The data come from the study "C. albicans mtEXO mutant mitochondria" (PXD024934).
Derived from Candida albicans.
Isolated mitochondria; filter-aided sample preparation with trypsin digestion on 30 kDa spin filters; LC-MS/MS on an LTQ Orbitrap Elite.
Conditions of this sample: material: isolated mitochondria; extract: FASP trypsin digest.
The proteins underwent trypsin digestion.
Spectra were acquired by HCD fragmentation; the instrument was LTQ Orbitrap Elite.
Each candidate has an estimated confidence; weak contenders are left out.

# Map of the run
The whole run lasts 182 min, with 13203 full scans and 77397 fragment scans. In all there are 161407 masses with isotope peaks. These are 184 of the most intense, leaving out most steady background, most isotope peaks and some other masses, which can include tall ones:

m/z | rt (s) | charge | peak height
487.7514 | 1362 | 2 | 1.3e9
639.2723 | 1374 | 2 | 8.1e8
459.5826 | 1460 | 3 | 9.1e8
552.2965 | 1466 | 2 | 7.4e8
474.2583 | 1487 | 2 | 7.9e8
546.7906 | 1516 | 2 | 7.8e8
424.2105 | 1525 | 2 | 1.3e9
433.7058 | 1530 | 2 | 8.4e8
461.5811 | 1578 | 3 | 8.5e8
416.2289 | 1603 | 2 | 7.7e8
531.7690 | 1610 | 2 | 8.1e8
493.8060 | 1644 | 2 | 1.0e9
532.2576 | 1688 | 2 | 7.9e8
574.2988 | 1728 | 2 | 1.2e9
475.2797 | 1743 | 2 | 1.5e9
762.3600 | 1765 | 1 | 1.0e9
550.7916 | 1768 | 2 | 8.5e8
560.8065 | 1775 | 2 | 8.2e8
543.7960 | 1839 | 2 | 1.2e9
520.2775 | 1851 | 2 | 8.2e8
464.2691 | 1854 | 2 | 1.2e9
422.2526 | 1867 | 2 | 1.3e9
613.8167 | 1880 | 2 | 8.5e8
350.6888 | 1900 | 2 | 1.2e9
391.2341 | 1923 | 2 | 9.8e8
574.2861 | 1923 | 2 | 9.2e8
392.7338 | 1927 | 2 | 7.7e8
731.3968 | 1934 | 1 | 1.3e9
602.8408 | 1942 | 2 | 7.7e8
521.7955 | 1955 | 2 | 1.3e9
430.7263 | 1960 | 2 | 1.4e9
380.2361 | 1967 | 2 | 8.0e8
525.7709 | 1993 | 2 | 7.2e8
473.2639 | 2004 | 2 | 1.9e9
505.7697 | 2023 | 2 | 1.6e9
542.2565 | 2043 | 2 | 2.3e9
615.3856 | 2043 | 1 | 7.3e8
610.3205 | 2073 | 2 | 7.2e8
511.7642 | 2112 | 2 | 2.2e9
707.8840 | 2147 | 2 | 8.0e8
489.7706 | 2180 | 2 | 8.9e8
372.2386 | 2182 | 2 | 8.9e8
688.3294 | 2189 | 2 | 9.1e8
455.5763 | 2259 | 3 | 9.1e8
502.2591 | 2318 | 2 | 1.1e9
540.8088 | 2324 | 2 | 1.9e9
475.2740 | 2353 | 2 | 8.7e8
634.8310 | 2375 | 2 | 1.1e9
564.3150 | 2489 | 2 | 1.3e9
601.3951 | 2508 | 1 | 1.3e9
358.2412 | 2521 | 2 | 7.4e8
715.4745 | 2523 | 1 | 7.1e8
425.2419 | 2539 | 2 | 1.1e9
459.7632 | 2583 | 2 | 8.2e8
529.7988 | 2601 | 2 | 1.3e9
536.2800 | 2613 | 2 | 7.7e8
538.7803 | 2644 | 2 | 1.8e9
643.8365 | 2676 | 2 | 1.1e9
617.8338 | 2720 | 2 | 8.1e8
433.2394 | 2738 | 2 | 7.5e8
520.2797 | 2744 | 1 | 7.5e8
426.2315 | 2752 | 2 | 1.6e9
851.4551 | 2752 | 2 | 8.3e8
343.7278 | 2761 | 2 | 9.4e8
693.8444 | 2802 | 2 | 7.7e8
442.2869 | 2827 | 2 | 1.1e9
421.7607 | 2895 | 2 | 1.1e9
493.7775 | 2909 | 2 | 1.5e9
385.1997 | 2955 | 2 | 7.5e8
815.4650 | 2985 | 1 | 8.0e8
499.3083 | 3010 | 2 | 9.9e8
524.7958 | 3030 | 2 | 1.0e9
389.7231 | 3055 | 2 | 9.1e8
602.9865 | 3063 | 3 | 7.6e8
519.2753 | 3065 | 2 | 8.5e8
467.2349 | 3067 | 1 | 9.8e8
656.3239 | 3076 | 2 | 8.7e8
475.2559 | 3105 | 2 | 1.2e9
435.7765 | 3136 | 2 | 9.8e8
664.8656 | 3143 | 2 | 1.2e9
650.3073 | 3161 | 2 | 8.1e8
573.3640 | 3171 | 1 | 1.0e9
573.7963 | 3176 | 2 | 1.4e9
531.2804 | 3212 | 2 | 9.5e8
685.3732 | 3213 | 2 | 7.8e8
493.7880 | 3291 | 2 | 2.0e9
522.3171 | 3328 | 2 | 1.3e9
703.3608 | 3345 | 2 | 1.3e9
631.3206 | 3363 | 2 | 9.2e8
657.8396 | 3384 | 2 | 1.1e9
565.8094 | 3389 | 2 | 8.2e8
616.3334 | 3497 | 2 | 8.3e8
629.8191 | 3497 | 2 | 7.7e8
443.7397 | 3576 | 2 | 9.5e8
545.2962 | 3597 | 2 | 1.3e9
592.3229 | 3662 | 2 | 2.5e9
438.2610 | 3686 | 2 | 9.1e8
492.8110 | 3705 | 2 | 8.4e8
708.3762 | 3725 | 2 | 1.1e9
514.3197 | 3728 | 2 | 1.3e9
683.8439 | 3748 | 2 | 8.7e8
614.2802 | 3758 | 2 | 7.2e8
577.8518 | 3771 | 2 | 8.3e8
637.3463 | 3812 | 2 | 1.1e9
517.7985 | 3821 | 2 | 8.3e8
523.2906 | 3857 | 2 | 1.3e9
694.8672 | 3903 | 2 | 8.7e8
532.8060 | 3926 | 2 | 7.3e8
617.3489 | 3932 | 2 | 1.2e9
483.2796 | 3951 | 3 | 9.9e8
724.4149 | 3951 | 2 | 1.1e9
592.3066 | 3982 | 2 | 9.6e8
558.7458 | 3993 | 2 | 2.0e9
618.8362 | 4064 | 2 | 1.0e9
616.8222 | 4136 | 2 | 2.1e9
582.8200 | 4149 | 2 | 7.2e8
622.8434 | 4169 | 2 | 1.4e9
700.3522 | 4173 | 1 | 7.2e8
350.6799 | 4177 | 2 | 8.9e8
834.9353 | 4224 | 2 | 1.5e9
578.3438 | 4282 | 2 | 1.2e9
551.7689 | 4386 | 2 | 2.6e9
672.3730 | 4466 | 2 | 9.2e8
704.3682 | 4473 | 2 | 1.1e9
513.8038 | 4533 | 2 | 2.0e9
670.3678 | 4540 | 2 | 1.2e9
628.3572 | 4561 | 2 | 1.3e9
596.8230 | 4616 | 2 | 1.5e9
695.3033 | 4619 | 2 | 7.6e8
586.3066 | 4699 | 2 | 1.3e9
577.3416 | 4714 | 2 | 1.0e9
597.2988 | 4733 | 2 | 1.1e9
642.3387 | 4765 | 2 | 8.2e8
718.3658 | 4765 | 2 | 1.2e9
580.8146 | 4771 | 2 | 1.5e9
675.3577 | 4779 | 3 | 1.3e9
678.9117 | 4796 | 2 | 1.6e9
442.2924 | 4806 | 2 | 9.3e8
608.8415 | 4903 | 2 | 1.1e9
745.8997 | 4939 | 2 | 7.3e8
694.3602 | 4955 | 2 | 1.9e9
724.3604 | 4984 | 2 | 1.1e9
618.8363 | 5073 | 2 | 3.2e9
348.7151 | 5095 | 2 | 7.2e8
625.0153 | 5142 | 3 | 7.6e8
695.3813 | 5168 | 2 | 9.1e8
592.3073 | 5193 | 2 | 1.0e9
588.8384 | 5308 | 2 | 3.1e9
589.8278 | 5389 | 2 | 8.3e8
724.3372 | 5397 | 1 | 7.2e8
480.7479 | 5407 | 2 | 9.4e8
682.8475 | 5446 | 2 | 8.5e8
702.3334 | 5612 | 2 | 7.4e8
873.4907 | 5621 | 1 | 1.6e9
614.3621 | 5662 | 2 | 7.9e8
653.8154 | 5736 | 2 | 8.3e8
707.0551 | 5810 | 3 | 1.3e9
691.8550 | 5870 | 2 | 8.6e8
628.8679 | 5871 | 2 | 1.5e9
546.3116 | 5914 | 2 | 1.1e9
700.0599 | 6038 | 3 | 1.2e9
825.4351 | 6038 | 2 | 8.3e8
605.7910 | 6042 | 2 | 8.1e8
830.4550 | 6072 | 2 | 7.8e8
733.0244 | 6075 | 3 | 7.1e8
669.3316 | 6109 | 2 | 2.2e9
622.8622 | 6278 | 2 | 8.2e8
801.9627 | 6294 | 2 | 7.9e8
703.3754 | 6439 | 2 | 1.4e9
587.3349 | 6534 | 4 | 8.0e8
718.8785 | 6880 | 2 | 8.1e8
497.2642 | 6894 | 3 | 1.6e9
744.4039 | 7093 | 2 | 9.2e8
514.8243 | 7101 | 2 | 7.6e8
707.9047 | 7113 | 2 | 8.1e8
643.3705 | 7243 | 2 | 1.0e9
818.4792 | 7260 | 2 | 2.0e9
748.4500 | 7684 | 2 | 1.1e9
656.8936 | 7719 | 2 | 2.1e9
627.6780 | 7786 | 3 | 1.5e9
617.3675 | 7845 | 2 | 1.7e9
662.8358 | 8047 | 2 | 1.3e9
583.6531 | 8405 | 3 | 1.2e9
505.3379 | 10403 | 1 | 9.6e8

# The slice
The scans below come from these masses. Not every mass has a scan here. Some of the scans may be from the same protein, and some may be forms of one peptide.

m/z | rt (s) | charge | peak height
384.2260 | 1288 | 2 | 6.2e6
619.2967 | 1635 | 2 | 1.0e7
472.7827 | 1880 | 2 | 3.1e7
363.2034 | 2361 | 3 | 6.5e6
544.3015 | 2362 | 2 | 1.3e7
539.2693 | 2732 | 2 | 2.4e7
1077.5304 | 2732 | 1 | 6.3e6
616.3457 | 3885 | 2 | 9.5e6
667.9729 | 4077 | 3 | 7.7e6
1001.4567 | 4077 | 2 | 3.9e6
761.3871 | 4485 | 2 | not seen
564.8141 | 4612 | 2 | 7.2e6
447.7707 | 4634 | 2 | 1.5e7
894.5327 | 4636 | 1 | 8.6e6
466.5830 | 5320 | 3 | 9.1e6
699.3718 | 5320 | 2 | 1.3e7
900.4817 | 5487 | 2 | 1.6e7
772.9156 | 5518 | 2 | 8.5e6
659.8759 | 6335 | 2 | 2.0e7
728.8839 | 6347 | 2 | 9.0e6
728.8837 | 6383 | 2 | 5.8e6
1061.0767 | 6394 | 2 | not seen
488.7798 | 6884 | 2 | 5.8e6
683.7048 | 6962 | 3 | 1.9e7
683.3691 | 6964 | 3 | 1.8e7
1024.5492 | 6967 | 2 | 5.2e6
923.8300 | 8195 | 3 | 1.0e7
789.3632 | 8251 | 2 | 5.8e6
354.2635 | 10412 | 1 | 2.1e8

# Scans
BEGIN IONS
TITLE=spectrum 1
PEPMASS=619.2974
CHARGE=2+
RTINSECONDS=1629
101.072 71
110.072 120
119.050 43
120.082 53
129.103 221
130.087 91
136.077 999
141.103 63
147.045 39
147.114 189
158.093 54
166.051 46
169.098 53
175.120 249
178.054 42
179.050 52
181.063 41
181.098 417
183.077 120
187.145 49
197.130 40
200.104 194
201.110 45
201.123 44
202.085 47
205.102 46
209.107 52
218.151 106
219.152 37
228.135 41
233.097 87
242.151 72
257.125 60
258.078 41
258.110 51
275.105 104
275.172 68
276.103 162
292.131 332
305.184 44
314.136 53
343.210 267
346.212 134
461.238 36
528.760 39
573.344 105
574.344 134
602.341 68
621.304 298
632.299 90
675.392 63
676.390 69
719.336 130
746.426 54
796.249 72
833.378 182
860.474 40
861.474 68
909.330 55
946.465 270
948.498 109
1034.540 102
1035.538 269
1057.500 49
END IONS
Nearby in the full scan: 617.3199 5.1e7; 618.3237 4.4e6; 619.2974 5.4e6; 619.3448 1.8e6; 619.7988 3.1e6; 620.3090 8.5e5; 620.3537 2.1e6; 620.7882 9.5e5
Peak labels: y1 = 147.114, y2 = 218.151, y3 = 275.172, y4 = 346.212, y5 = 461.238, y7 = 632.299, y8 = 719.336, y9 = 833.378, y10 = 946.465, b2 = 292.131, y1-18 = 129.103, y1-17 = 130.087, y2-17 = 201.123, y11-17 = 1057.500, y11-18^2 = 528.760, b2-17 = 275.105, internal-AGA = 200.104, immonium Q = 101.072, immonium Y = 136.077
Interpretation: YQLNSGNDAGAK
P(correct): 99%

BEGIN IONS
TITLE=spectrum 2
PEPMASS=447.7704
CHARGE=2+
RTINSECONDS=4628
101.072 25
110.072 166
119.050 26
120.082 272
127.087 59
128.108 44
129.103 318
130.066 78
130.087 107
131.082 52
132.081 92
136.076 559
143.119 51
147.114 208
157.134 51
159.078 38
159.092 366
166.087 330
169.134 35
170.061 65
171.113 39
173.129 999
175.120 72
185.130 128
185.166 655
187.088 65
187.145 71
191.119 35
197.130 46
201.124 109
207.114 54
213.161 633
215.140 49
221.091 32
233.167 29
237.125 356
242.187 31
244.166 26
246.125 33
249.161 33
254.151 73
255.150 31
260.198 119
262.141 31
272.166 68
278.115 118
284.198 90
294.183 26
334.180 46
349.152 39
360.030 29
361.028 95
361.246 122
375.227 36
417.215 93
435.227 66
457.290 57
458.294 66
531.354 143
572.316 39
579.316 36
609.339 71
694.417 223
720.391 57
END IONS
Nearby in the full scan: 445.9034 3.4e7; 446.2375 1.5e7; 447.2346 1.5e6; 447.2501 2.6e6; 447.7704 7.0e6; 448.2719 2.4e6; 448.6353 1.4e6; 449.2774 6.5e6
Peak labels: y1 = 147.114, y2 = 260.198, y3 = 361.246, y5 = 531.354, y6 = 694.417, b2 = 201.124, y1-18 = 129.103, y1-17 = 130.087, y2-18 = 242.187, a2 = 173.129, internal-LYG = 334.180, internal-YGIT = 435.227, immonium Y = 136.076
Interpretation: SLYGITLK
P(correct): 99%

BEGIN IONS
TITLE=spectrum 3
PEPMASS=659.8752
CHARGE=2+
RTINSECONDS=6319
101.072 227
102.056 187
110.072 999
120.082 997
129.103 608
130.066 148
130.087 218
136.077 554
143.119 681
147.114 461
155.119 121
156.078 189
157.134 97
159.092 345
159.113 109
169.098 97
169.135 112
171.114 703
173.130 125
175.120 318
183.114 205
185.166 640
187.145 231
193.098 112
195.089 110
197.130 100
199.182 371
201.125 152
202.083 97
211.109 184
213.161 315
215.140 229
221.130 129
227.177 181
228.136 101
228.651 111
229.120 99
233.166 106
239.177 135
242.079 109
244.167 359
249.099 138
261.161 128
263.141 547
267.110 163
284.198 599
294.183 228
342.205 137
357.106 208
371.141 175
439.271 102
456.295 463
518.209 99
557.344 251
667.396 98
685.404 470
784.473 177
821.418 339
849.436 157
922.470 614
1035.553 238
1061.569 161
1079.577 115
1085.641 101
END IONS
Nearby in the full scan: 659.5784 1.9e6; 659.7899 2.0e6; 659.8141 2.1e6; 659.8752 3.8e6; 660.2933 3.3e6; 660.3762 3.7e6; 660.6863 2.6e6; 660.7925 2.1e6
Peak labels: y1 = 147.114, y2 = 294.183, y7 = 821.418, y8 = 922.470, y9 = 1035.553, b2 = 171.114, b3 = 284.198, y1-18 = 129.103, y1-17 = 130.087, a2 = 143.119, immonium Q = 101.072, immonium F = 120.082
Interpretation: GILLTGNDQIFK
P(correct): 99%

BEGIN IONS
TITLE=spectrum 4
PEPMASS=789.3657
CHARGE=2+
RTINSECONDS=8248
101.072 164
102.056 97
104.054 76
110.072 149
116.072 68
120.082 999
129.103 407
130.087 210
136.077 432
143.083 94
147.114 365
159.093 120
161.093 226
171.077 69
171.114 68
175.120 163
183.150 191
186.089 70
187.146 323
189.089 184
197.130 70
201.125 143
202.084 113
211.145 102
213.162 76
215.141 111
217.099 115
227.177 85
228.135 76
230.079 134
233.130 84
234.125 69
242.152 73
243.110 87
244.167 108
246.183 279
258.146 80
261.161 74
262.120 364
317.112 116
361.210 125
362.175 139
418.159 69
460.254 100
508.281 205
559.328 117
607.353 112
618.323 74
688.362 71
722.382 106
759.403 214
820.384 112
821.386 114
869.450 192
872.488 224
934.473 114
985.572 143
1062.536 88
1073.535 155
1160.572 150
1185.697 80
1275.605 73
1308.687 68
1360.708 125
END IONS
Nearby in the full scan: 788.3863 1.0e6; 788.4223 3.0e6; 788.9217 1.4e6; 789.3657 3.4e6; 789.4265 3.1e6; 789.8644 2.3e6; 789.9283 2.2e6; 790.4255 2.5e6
Peak labels: y1 = 147.114, y2 = 246.183, y3 = 361.210, y4 = 508.281, y5 = 607.353, y6 = 722.382, y7 = 869.450, y9 = 1073.535, y10 = 1160.572, y11 = 1275.605, b2 = 189.089, b4 = 418.159, y1-18 = 129.103, y1-17 = 130.087, b2-18 = 171.077, a2 = 161.093, internal-SND = 317.112, internal-FDV = 362.175, immonium F = 120.082
Interpretation: TSNDSGFFDVFDVK
P(correct): 99%
Probably mixed in: FNMSLLLAEVNAQK/2 at m/z 789.43, with b2 = 262.120, y4 = 460.254, y5 = 559.328, y7 = 759.403, y8 = 872.488, y9 = 985.572, y11 = 1185.697

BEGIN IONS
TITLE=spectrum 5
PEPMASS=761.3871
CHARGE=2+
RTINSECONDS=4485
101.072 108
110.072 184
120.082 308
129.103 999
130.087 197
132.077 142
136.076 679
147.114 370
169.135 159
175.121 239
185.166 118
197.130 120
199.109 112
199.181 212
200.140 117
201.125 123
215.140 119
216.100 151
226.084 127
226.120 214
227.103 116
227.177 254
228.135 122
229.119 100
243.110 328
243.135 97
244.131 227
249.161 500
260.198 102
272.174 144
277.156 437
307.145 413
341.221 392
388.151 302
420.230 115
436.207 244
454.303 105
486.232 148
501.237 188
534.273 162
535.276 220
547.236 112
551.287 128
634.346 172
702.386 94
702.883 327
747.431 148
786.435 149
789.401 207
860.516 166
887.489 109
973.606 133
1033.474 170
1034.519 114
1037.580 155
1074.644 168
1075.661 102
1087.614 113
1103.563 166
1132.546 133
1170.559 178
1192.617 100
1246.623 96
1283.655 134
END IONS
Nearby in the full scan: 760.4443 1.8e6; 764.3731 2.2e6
Peak labels: y1 = 147.114, y2 = 260.198, y7 = 789.401, y9 = 1033.474, y10 = 1132.546, b2 = 277.156, y1-18 = 129.103, y1-17 = 130.087, a2 = 249.161, immonium Y = 136.076
Interpretation: YIIVDEPESESIK
P(correct): 80%

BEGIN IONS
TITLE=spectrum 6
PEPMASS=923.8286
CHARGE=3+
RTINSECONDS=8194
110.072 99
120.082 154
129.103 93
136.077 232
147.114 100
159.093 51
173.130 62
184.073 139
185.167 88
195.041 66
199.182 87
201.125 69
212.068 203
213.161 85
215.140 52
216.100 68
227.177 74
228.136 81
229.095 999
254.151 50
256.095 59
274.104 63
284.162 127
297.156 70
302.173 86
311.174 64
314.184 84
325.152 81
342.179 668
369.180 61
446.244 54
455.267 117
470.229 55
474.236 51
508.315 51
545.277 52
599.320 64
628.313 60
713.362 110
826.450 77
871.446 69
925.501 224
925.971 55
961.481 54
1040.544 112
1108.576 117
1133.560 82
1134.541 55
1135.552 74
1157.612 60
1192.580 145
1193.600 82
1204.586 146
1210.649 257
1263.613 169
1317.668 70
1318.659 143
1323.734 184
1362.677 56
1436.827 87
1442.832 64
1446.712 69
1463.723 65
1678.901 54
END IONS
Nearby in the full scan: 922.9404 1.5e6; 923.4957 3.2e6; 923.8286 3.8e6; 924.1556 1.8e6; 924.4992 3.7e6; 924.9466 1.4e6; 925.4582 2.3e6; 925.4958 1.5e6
Peak labels: y1 = 147.114, y5 = 599.320, y6 = 713.362, y9 = 1040.544, y11 = 1210.649, y12 = 1323.734, y13 = 1436.827, y21^2 = 1157.612, b2 = 229.095, b3 = 342.179, b4 = 455.267, b8 = 826.450, y1-18 = 129.103, b2-17 = 212.068, b3-17 = 325.152, a3 = 314.184, internal-SI-28 = 173.130, internal-LV-28 = 185.167, internal-IL-28 = 199.182, internal-SI = 201.125, internal-LV = 213.161, internal-TN = 216.100, internal-IL = 227.177, internal-NI = 228.136, immonium H = 110.072, immonium Y = 136.077
Interpretation: NNILVGTNTYNQLLGIDVLNHDSIK selected as M+1
P(correct): 90%

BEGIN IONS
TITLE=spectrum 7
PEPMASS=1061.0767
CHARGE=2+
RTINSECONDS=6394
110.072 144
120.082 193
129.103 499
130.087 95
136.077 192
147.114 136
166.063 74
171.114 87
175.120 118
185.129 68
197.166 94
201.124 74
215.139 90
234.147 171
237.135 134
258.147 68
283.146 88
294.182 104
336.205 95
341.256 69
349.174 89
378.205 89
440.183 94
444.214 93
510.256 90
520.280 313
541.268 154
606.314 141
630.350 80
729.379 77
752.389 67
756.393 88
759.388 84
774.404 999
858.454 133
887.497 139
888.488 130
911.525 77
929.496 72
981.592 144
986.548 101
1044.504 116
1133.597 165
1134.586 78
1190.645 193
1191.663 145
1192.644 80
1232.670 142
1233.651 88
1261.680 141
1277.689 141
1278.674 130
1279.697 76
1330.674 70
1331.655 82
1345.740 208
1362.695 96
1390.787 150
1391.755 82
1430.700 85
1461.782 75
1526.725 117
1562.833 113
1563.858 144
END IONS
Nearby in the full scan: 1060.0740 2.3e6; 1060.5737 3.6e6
Peak labels: y1 = 147.114, y2 = 234.147, y3 = 349.174, y6 = 606.314, y8 = 774.404, y9 = 887.497, y10 = 986.548, y12 = 1190.645, y13 = 1261.680, b3 = 341.256, b6 = 630.350, b7 = 759.388, b8 = 858.454, b9 = 929.496, b11 = 1133.597, b12 = 1232.670, b13 = 1345.740, y1-18 = 129.103, y1-17 = 130.087, y8-18 = 756.393, internal-VA = 171.114, internal-IS = 201.124, internal-GSL = 258.147, internal-PAGSLD = 541.268, immonium F = 120.082
Interpretation: KVISSDEVAGFVIPAGSLDSK selected as M+2
P(correct): 99%

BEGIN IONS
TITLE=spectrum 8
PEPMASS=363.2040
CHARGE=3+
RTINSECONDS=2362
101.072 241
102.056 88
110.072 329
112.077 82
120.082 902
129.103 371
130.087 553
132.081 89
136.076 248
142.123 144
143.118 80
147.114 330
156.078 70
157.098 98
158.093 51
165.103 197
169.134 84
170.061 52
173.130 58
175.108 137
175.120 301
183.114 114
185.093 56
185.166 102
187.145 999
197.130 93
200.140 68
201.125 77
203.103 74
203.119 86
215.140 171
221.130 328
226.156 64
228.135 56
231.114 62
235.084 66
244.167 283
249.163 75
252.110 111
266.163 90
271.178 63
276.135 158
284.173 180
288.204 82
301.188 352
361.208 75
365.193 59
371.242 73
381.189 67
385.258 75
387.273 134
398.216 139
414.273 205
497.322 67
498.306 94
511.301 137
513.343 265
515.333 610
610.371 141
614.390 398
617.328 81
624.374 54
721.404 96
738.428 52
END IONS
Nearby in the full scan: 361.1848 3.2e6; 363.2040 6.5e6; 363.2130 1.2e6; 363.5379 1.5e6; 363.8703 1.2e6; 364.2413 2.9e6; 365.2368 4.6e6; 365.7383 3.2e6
Peak labels: y1 = 147.114, y2 = 284.173, y3 = 398.216, y4 = 511.301, y5 = 610.371, y6 = 738.428, b2 = 203.103, y1-18 = 129.103, y1-17 = 130.087, y2-18 = 266.163, y3-17 = 381.189, y6-17 = 721.404, y6-17^2 = 361.208, b2-18 = 185.093, a2 = 175.108, internal-LNH = 365.193, immonium Q = 101.072, immonium H = 110.072, immonium F = 120.082
Interpretation: TTFQVLNHK
P(correct): 99%

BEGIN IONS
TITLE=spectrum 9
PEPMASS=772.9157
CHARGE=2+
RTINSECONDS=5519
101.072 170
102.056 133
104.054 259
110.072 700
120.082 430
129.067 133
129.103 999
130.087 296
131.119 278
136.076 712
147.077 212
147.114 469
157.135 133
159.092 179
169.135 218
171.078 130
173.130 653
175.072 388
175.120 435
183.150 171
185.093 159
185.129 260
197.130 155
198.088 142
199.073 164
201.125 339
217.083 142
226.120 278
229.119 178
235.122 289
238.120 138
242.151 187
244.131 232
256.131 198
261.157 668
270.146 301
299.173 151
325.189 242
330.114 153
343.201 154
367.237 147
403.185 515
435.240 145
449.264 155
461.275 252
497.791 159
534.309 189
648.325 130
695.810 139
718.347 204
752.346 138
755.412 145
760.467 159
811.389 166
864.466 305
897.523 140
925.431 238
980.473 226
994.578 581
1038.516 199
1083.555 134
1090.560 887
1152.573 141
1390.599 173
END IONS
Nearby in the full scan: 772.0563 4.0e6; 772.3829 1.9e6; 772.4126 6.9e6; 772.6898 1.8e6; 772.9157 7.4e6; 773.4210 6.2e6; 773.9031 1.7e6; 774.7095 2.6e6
Peak labels: y1 = 147.114, y2 = 261.157, y4 = 461.275, y7 = 760.467, y8 = 897.523, y8^2 = 449.264, y9 = 994.578, y9^2 = 497.791, b2 = 175.072, b4 = 403.185, b10 = 1083.555, y1-18 = 129.103, y1-17 = 130.087, y2-17 = 244.131, b3-18 = 270.146, b11-18 = 1152.573, a2 = 147.077, internal-PHSL = 435.240, internal-PHSLV = 534.309, immonium H = 110.072, immonium F = 120.082
Interpretation: SSLDFPHSLVSINK selected as M+1
P(correct): 99%

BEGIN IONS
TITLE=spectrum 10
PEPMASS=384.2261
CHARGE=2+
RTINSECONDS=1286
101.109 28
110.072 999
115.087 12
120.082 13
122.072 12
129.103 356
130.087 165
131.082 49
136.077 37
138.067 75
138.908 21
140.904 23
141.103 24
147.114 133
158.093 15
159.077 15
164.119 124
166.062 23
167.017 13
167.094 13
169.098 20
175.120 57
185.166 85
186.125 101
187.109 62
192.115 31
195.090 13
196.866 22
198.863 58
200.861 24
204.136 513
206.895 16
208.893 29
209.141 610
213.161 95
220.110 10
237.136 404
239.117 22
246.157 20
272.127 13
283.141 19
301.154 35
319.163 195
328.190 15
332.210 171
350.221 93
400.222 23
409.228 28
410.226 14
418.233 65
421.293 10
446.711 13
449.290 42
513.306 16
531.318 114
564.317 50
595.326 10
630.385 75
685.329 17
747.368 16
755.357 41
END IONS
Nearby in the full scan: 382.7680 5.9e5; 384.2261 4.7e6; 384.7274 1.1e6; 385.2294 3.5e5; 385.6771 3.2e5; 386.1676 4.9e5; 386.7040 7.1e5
Peak labels: y1 = 147.114, y2 = 204.136, y3 = 319.163, y4 = 418.233, y5 = 531.318, y6 = 630.385, b2 = 237.136, b3 = 350.221, b4 = 449.290, b5 = 564.317, y1-18 = 129.103, y1-17 = 130.087, y2-18 = 186.125, y2-17 = 187.109, y3-18 = 301.154, y4-18 = 400.222, y5-18 = 513.306, b3-18 = 332.210, a2 = 209.141, a4 = 421.293, internal-VL-28 = 185.166, internal-VL = 213.161, internal-VDG = 272.127, internal-LVD = 328.190, immonium K = 101.109, immonium H = 110.072
Interpretation: HVLVDGK
P(correct): 90%

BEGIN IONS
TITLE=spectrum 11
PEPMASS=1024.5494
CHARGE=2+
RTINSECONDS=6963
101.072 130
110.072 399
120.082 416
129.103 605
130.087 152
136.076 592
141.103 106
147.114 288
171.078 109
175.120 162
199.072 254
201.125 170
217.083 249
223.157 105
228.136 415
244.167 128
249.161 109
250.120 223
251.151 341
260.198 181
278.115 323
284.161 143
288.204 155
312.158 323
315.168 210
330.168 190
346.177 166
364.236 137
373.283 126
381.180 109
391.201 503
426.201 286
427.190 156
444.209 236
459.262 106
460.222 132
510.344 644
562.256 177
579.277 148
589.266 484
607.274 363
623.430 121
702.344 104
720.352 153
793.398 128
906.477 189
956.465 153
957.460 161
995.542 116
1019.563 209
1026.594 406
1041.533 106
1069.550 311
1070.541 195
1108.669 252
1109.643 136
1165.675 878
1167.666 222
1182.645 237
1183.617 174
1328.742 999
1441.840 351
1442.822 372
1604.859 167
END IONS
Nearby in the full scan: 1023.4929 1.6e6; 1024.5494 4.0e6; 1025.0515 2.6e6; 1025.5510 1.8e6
Peak labels: y1 = 147.114, y2 = 260.198, y3 = 373.283, y4 = 510.344, y5 = 623.430, y10 = 1108.669, y11 = 1165.675, y12 = 1328.742, y13 = 1441.840, b2 = 217.083, b3 = 330.168, b4 = 444.209, b5 = 607.274, b6 = 720.352, y1-18 = 129.103, y1-17 = 130.087, b2-18 = 199.072, b3-18 = 312.158, b4-18 = 426.201, b4-17 = 427.190, b5-18 = 589.266, b6-18 = 702.344, a5 = 579.277, internal-SI = 201.125, internal-IH-28 = 223.157, internal-IN = 228.136, internal-NY-28 = 250.120, internal-IH = 251.151, internal-NY = 278.115, internal-SIN = 315.168, internal-IHL = 364.236, internal-INY = 391.201, immonium H = 110.072, immonium Y = 136.076
Interpretation: ESINYLYGGSLNNIHLLK
P(correct): 99%

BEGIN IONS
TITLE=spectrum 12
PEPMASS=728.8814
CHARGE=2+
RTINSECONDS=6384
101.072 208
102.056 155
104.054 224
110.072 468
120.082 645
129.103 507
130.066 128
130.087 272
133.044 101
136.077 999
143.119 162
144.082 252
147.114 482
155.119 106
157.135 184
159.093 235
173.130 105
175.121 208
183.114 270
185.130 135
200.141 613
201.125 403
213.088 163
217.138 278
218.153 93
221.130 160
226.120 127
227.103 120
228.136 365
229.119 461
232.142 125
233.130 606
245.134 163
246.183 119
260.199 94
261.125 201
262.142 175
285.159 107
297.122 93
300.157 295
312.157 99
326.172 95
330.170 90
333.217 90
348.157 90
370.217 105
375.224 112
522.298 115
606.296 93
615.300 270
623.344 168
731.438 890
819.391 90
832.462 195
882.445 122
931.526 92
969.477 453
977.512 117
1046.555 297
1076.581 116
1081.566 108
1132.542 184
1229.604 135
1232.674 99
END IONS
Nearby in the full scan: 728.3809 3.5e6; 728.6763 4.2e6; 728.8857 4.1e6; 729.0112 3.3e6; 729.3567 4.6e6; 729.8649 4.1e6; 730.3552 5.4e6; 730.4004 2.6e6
Peak labels: y1 = 147.114, y2 = 246.183, y10 = 1081.566, b2 = 228.136, y1-18 = 129.103, y1-17 = 130.087, y11-17^2 = 606.296, a2 = 200.141, immonium E = 102.056, immonium F = 120.082
Interpretation: NLFTSNESIGFVK selected as M+1
P(correct): 40%

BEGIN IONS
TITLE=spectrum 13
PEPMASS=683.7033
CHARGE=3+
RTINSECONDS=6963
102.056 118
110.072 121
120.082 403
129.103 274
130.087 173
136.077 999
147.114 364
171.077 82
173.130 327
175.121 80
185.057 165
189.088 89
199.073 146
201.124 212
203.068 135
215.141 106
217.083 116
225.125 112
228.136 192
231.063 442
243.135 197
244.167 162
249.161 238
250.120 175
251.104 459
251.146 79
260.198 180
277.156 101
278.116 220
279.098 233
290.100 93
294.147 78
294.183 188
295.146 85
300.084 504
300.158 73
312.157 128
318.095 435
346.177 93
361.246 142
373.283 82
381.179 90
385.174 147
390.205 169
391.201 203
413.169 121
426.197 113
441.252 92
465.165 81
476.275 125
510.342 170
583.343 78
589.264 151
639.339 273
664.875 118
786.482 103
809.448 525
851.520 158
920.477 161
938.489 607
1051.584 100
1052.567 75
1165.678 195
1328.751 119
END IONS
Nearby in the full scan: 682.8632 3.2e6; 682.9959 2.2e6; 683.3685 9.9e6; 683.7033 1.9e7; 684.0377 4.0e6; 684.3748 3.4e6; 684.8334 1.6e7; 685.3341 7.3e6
Peak labels: y1 = 147.114, y2 = 260.198, y3 = 373.283, y4 = 510.342, y7 = 851.520, y11 = 1165.678, y11^2 = 583.343, y12 = 1328.751, y12^2 = 664.875, b2 = 217.083, y1-18 = 129.103, y1-17 = 130.087, b2-18 = 199.073, b3-18 = 312.157, b4-18 = 426.197, b5-18 = 589.264, a1 = 102.056, a2 = 189.088, internal-YGG = 278.116, internal-INY = 391.201, immonium H = 110.072, immonium Y = 136.077
Interpretation: ESINYLYGGSLNNIHLLK selected as M+1
P(correct): 90%

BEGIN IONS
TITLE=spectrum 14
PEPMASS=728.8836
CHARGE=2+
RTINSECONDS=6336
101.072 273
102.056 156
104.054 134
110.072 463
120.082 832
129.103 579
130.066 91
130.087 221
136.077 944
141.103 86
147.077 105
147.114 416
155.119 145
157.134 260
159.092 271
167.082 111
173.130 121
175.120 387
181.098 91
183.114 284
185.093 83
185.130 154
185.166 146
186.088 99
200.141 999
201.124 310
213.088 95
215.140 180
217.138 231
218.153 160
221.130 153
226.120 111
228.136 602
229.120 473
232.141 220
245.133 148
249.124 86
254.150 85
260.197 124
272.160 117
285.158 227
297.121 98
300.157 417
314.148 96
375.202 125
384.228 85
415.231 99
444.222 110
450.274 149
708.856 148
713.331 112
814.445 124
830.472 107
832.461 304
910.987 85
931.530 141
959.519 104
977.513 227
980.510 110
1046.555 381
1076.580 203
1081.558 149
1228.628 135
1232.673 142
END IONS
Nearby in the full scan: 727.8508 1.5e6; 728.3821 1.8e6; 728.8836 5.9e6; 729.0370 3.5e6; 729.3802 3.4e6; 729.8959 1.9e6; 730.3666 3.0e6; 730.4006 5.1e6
Peak labels: y1 = 147.114, y4 = 450.274, y9 = 980.510, y10 = 1081.558, y11 = 1228.628, b2 = 228.136, b3 = 375.202, y1-18 = 129.103, y1-17 = 130.087, a2 = 200.141, immonium E = 102.056, immonium F = 120.082
Interpretation: NLFTSNESIGFVK selected as M+1
P(correct): 85%

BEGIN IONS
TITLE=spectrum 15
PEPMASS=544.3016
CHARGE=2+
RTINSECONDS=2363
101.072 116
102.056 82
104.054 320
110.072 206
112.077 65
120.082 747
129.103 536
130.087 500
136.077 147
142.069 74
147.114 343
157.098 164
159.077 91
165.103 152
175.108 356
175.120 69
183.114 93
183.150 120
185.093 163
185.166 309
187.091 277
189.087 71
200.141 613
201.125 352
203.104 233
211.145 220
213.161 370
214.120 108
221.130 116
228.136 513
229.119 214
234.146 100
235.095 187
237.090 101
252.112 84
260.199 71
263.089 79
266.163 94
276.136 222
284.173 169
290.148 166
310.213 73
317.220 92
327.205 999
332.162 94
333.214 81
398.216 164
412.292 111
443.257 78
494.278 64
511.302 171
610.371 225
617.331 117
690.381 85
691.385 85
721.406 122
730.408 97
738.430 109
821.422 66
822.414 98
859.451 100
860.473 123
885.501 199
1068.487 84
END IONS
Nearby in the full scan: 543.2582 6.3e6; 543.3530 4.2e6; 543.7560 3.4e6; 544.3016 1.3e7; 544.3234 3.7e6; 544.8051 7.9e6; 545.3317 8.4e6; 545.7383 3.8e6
Same neutral mass as scan 8, in a different charge state and at about the same time. Shared peaks include that scan's b2, y1, y2, y3, y4, y5 and y6.
Peak labels: y1 = 147.114, y2 = 284.173, y3 = 398.216, y4 = 511.302, y5 = 610.371, y6 = 738.430, y7 = 885.501, y7^2 = 443.257, b2 = 203.104, b6 = 690.381, y1-18 = 129.103, y1-17 = 130.087, y2-18 = 266.163, y4-17 = 494.278, y6-17 = 721.406, b2-18 = 185.093, b3-18 = 332.162, a2 = 175.108, internal-VLN = 327.205, immonium Q = 101.072, immonium H = 110.072, immonium F = 120.082
Interpretation: TTFQVLNHK
P(correct): 99%

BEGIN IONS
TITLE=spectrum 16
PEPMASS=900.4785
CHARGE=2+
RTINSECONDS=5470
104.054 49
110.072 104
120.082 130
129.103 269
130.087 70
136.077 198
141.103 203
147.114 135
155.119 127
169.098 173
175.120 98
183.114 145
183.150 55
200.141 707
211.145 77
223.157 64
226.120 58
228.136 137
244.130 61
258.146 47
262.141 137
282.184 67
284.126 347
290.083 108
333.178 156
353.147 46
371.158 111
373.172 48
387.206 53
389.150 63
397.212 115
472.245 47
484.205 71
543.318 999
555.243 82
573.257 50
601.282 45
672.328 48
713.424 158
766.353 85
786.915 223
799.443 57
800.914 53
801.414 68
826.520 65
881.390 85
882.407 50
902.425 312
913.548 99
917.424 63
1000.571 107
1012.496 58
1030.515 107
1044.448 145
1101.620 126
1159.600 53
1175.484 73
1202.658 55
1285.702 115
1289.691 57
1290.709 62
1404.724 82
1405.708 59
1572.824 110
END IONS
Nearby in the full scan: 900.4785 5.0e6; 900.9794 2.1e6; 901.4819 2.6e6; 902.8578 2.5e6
Peak labels: y1 = 147.114, y2 = 262.141, y3 = 333.178, y5 = 543.318, y7 = 713.424, y8 = 826.520, y9 = 913.548, y10 = 1000.571, y11 = 1101.620, y12 = 1202.658, y13 = 1289.691, y14 = 1404.724, y16 = 1572.824, y16^2 = 786.915, b2 = 228.136, y1-18 = 129.103, y1-17 = 130.087, y2-18 = 244.130, a2 = 200.141, internal-PA-28 = 141.103, internal-PA = 169.098, internal-IP-28 = 183.150, internal-IP = 211.145, internal-SLG = 258.146, internal-IPA = 282.184, internal-PAD = 284.126, internal-PADS = 371.158, internal-IPAD = 397.212, internal-PADSTT = 573.257
Interpretation: NIPADSTTSSLGIPLADK
P(correct): 99%

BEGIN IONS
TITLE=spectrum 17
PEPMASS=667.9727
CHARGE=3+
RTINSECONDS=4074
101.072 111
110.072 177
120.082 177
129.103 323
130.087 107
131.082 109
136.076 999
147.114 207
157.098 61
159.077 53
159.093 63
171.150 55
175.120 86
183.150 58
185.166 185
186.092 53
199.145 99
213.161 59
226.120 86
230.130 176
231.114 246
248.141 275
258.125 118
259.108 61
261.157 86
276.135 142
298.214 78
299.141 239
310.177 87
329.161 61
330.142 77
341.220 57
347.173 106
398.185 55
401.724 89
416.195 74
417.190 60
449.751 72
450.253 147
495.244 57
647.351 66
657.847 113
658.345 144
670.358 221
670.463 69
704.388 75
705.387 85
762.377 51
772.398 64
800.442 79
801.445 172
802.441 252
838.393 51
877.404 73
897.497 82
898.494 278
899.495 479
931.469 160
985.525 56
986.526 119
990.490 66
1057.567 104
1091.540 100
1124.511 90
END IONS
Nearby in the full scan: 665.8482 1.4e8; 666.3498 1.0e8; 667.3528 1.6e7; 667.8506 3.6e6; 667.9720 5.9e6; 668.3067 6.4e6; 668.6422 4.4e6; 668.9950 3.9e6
Peak labels: y1 = 175.120, y6 = 647.351, y7 = 762.377, y8 = 877.404, y9 = 990.490, y10 = 1091.540, y15^2 = 838.393, a2 = 299.141, immonium H = 110.072, immonium F = 120.082, immonium Y = 136.076
Interpretation: YYNGEFHTIDDNASSIR
P(correct): 90%

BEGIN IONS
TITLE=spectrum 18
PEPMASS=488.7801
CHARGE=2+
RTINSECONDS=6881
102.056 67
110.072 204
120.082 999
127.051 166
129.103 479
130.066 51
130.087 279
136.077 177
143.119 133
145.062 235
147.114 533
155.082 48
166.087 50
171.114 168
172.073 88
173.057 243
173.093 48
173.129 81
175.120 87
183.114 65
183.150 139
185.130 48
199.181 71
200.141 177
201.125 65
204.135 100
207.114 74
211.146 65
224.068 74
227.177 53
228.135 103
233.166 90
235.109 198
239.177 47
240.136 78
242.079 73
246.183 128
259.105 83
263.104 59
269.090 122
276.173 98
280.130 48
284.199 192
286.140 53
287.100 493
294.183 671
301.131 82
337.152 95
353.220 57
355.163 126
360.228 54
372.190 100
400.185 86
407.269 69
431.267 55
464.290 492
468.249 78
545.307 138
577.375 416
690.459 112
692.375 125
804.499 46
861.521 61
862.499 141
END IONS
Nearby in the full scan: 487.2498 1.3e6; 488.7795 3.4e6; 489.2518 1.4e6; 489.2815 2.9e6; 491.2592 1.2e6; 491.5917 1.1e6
Peak labels: y1 = 147.114, y2 = 294.183, y3 = 407.269, y4 = 464.290, y5 = 577.375, y6 = 690.459, y7 = 804.499, y8 = 861.521, y8^2 = 431.267, b2 = 173.057, b3 = 287.100, b4 = 400.185, y1-18 = 129.103, y1-17 = 130.087, y2-18 = 276.173, b3-18 = 269.090, a2 = 145.062, a3 = 259.105, a4 = 372.190, internal-IG-28 = 143.119, internal-IG = 171.114, internal-GN = 172.073, internal-II-28 = 199.181, internal-NI-28 = 200.141, internal-II = 227.177, internal-NI = 228.135, internal-IIG = 284.199, immonium F = 120.082
Interpretation: N(+0.98)GNIIGIFK
P(correct): 98%

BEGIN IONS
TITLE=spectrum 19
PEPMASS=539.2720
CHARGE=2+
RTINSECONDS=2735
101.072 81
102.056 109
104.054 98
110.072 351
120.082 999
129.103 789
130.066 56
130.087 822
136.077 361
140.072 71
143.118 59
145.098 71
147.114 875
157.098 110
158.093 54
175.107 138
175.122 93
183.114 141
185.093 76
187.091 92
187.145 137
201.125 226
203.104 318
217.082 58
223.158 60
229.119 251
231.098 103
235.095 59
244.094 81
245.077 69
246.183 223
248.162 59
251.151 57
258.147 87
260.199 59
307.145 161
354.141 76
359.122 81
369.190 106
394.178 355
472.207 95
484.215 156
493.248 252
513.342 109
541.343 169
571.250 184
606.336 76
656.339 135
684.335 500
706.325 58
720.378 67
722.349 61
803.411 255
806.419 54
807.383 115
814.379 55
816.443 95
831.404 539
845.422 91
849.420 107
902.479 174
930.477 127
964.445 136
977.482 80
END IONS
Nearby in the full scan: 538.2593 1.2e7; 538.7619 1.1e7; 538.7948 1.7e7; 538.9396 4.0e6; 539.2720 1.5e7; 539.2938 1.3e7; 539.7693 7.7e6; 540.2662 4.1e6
Peak labels: y1 = 147.114, y2 = 307.145, y3 = 394.178, y4 = 493.248, y5 = 606.336, y6 = 720.378, y7 = 849.420, y8 = 964.445, b2 = 229.119, b4 = 472.207, y1-18 = 129.103, y1-17 = 130.087, y7-18 = 831.404, a2 = 201.125, internal-DEN = 359.122, immonium E = 102.056
Interpretation: LDENIVSC(+57.02)K
P(correct): 90%
Probably mixed in: RPDDSLFVK/2 at m/z 538.79, with y2 = 246.183, b3 = 369.190, b4 = 484.215, b5 = 571.250, b6 = 684.335, b8 = 930.477

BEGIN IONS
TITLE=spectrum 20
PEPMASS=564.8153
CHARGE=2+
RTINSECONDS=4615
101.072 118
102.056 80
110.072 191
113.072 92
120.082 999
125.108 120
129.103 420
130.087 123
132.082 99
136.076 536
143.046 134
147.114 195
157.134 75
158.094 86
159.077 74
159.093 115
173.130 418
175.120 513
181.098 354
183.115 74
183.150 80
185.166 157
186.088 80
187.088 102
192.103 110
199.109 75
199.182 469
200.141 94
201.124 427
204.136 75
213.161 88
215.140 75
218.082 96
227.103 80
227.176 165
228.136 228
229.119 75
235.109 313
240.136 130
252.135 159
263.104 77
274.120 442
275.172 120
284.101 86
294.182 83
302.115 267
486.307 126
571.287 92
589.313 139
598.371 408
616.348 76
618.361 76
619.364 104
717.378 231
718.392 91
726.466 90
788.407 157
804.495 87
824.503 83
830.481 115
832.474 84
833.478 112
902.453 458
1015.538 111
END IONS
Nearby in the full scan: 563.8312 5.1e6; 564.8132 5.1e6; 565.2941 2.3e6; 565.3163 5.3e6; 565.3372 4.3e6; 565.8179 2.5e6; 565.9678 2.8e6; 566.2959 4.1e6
Peak labels: y1 = 175.120, y4 = 589.313, y5 = 717.378, y6 = 788.407, y7 = 902.453, y8 = 1015.538, b2 = 227.176, y1-17 = 158.094, a2 = 199.182, immonium Q = 101.072, immonium W = 159.093
Interpretation: ILNAQWIDR
P(correct): 99%

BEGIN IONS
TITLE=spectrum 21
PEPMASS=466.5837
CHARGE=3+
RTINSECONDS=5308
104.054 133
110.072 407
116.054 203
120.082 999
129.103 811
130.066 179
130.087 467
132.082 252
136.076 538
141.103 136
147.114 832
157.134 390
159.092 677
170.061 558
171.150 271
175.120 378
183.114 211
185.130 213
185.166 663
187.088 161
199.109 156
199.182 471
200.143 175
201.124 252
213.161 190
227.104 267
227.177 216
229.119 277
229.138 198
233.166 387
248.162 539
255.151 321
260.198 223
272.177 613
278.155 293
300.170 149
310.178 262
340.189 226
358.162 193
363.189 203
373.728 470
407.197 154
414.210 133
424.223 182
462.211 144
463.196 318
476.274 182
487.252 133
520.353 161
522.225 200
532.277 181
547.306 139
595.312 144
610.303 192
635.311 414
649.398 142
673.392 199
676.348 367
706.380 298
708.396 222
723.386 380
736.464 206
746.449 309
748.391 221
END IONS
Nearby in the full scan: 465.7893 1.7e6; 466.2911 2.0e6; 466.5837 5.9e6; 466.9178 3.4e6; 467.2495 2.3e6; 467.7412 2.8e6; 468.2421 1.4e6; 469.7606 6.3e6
Peak labels: y1 = 147.114, y2 = 248.162, y3 = 363.189, y4 = 476.274, y1-18 = 129.103, y1-17 = 130.087, b4-18 = 462.211, b4-17 = 463.196, b6-18 = 676.348, a2 = 200.143, immonium H = 110.072
Interpretation: QVHDLTDLLDTK
P(correct): 90%

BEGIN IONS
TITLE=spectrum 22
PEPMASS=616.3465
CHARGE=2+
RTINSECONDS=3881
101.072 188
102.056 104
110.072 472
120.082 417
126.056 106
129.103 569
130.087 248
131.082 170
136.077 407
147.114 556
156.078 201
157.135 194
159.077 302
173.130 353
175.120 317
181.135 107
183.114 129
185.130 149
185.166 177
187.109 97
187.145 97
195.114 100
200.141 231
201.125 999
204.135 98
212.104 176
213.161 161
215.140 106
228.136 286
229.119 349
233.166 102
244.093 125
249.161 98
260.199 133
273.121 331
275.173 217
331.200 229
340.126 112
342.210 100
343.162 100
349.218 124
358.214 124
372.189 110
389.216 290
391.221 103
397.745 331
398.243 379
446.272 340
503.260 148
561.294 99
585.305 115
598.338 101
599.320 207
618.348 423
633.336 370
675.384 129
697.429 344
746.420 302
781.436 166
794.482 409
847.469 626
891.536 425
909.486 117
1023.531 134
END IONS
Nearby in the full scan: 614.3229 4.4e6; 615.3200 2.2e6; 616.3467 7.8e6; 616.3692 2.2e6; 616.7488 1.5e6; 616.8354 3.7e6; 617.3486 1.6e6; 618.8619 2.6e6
Peak labels: nothing assigned
Interpretation: not identified

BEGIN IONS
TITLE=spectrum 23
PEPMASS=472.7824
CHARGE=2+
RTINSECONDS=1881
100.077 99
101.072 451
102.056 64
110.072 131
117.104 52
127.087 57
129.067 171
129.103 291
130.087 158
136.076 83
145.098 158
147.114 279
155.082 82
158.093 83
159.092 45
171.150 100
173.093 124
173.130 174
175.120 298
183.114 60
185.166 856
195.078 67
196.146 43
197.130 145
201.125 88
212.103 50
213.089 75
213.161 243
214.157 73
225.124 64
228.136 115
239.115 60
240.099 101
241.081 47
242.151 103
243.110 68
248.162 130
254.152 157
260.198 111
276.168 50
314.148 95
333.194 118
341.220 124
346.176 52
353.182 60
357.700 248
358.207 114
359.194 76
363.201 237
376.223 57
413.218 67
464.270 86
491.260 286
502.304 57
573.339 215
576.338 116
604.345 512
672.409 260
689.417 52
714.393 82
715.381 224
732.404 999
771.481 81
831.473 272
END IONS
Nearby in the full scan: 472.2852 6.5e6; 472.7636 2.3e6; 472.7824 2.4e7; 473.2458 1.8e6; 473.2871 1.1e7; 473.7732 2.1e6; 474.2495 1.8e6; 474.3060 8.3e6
Peak labels: y1 = 175.120, y2 = 276.168, y3 = 363.201, y4 = 491.260, y5 = 604.345, y6 = 732.404, y7 = 831.473, b2 = 213.161, b3 = 341.220, y1-17 = 158.093, y3-17 = 346.176, y6-18 = 714.393, y6-17 = 715.381, y6-18^2 = 357.700, a2 = 185.166, prec-17^2 = 464.270, internal-QL-28 = 214.157, internal-VQ = 228.136, internal-QL = 242.151, immonium Q = 101.072
Interpretation: IVQLQSTR
P(correct): 99%

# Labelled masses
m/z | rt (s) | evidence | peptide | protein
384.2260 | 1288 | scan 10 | HVLVDGK | -
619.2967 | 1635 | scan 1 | YQLNSGNDAGAK | ER membrane protein complex subunit 1 (A0A1D8PN56)
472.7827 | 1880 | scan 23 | IVQLQSTR | ER membrane protein complex subunit 1 (A0A1D8PN56)
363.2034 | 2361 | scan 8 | TTFQVLNHK | ER membrane protein complex subunit 1 (A0A1D8PN56)
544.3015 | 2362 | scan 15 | TTFQVLNHK | ER membrane protein complex subunit 1 (A0A1D8PN56)
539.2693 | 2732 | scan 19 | LDENIVSC(+57.02)K | ER membrane protein complex subunit 1 (A0A1D8PN56)
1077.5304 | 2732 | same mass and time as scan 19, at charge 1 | LDENIVSC(+57.02)K | ER membrane protein complex subunit 1 (A0A1D8PN56)
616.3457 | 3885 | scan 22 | no label | -
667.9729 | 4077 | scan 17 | YYNGEFHTIDDNASSIR | ER membrane protein complex subunit 1 (A0A1D8PN56)
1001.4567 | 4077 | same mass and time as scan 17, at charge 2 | YYNGEFHTIDDNASSIR | ER membrane protein complex subunit 1 (A0A1D8PN56)
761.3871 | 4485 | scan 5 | YIIVDEPESESIK (uncertain) | ER membrane protein complex subunit 1 (A0A1D8PN56), if the peptide is right
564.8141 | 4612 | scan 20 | ILNAQWIDR | ER membrane protein complex subunit 1 (A0A1D8PN56)
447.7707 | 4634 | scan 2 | SLYGITLK | ER membrane protein complex subunit 1 (A0A1D8PN56)
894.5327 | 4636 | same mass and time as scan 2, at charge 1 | SLYGITLK | ER membrane protein complex subunit 1 (A0A1D8PN56)
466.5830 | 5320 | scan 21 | QVHDLTDLLDTK | ER membrane protein complex subunit 1 (A0A1D8PN56)
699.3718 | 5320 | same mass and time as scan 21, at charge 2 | QVHDLTDLLDTK | ER membrane protein complex subunit 1 (A0A1D8PN56)
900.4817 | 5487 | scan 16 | NIPADSTTSSLGIPLADK | ER membrane protein complex subunit 1 (A0A1D8PN56)
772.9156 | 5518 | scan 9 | SSLDFPHSLVSINK selected as M+1 | ER membrane protein complex subunit 1 (A0A1D8PN56)
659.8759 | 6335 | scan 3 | GILLTGNDQIFK | ER membrane protein complex subunit 1 (A0A1D8PN56)
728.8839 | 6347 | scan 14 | NLFTSNESIGFVK selected as M+1 | ER membrane protein complex subunit 1 (A0A1D8PN56)
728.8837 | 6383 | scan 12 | NLFTSNESIGFVK selected as M+1 (only a guess) | ER membrane protein complex subunit 1 (A0A1D8PN56), if the peptide is right
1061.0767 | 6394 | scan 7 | KVISSDEVAGFVIPAGSLDSK selected as M+2 | ER membrane protein complex subunit 1 (A0A1D8PN56)
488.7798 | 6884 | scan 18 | N(+0.98)GNIIGIFK | ER membrane protein complex subunit 1 (A0A1D8PN56)
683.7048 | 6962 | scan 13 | ESINYLYGGSLNNIHLLK selected as M+1 | ER membrane protein complex subunit 1 (A0A1D8PN56)
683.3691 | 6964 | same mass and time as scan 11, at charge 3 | ESINYLYGGSLNNIHLLK | ER membrane protein complex subunit 1 (A0A1D8PN56)
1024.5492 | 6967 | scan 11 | ESINYLYGGSLNNIHLLK | ER membrane protein complex subunit 1 (A0A1D8PN56)
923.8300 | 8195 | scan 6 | NNILVGTNTYNQLLGIDVLNHDSIK selected as M+1 | ER membrane protein complex subunit 1 (A0A1D8PN56)
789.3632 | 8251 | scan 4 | TSNDSGFFDVFDVK | ER membrane protein complex subunit 1 (A0A1D8PN56)
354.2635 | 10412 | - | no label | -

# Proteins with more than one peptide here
- Scans 1, 2, 3, 4, 6, 7, 8, 9, 11, 13, 14, 15, 16, 17, 18, 19, 20, 21 and 23: 17 peptides of ER membrane protein complex subunit 1 (CAALFM_C501410CA, A0A1D8PN56). These scans cover residues 29-71, 139-155, 198-209, 289-300, 312-325, 420-432, 472-480, 497-510, 535-555, 562-588, 699-714, 763-783 and 852-860 of its 861 residues. Scans 5 and 12 may belong here too.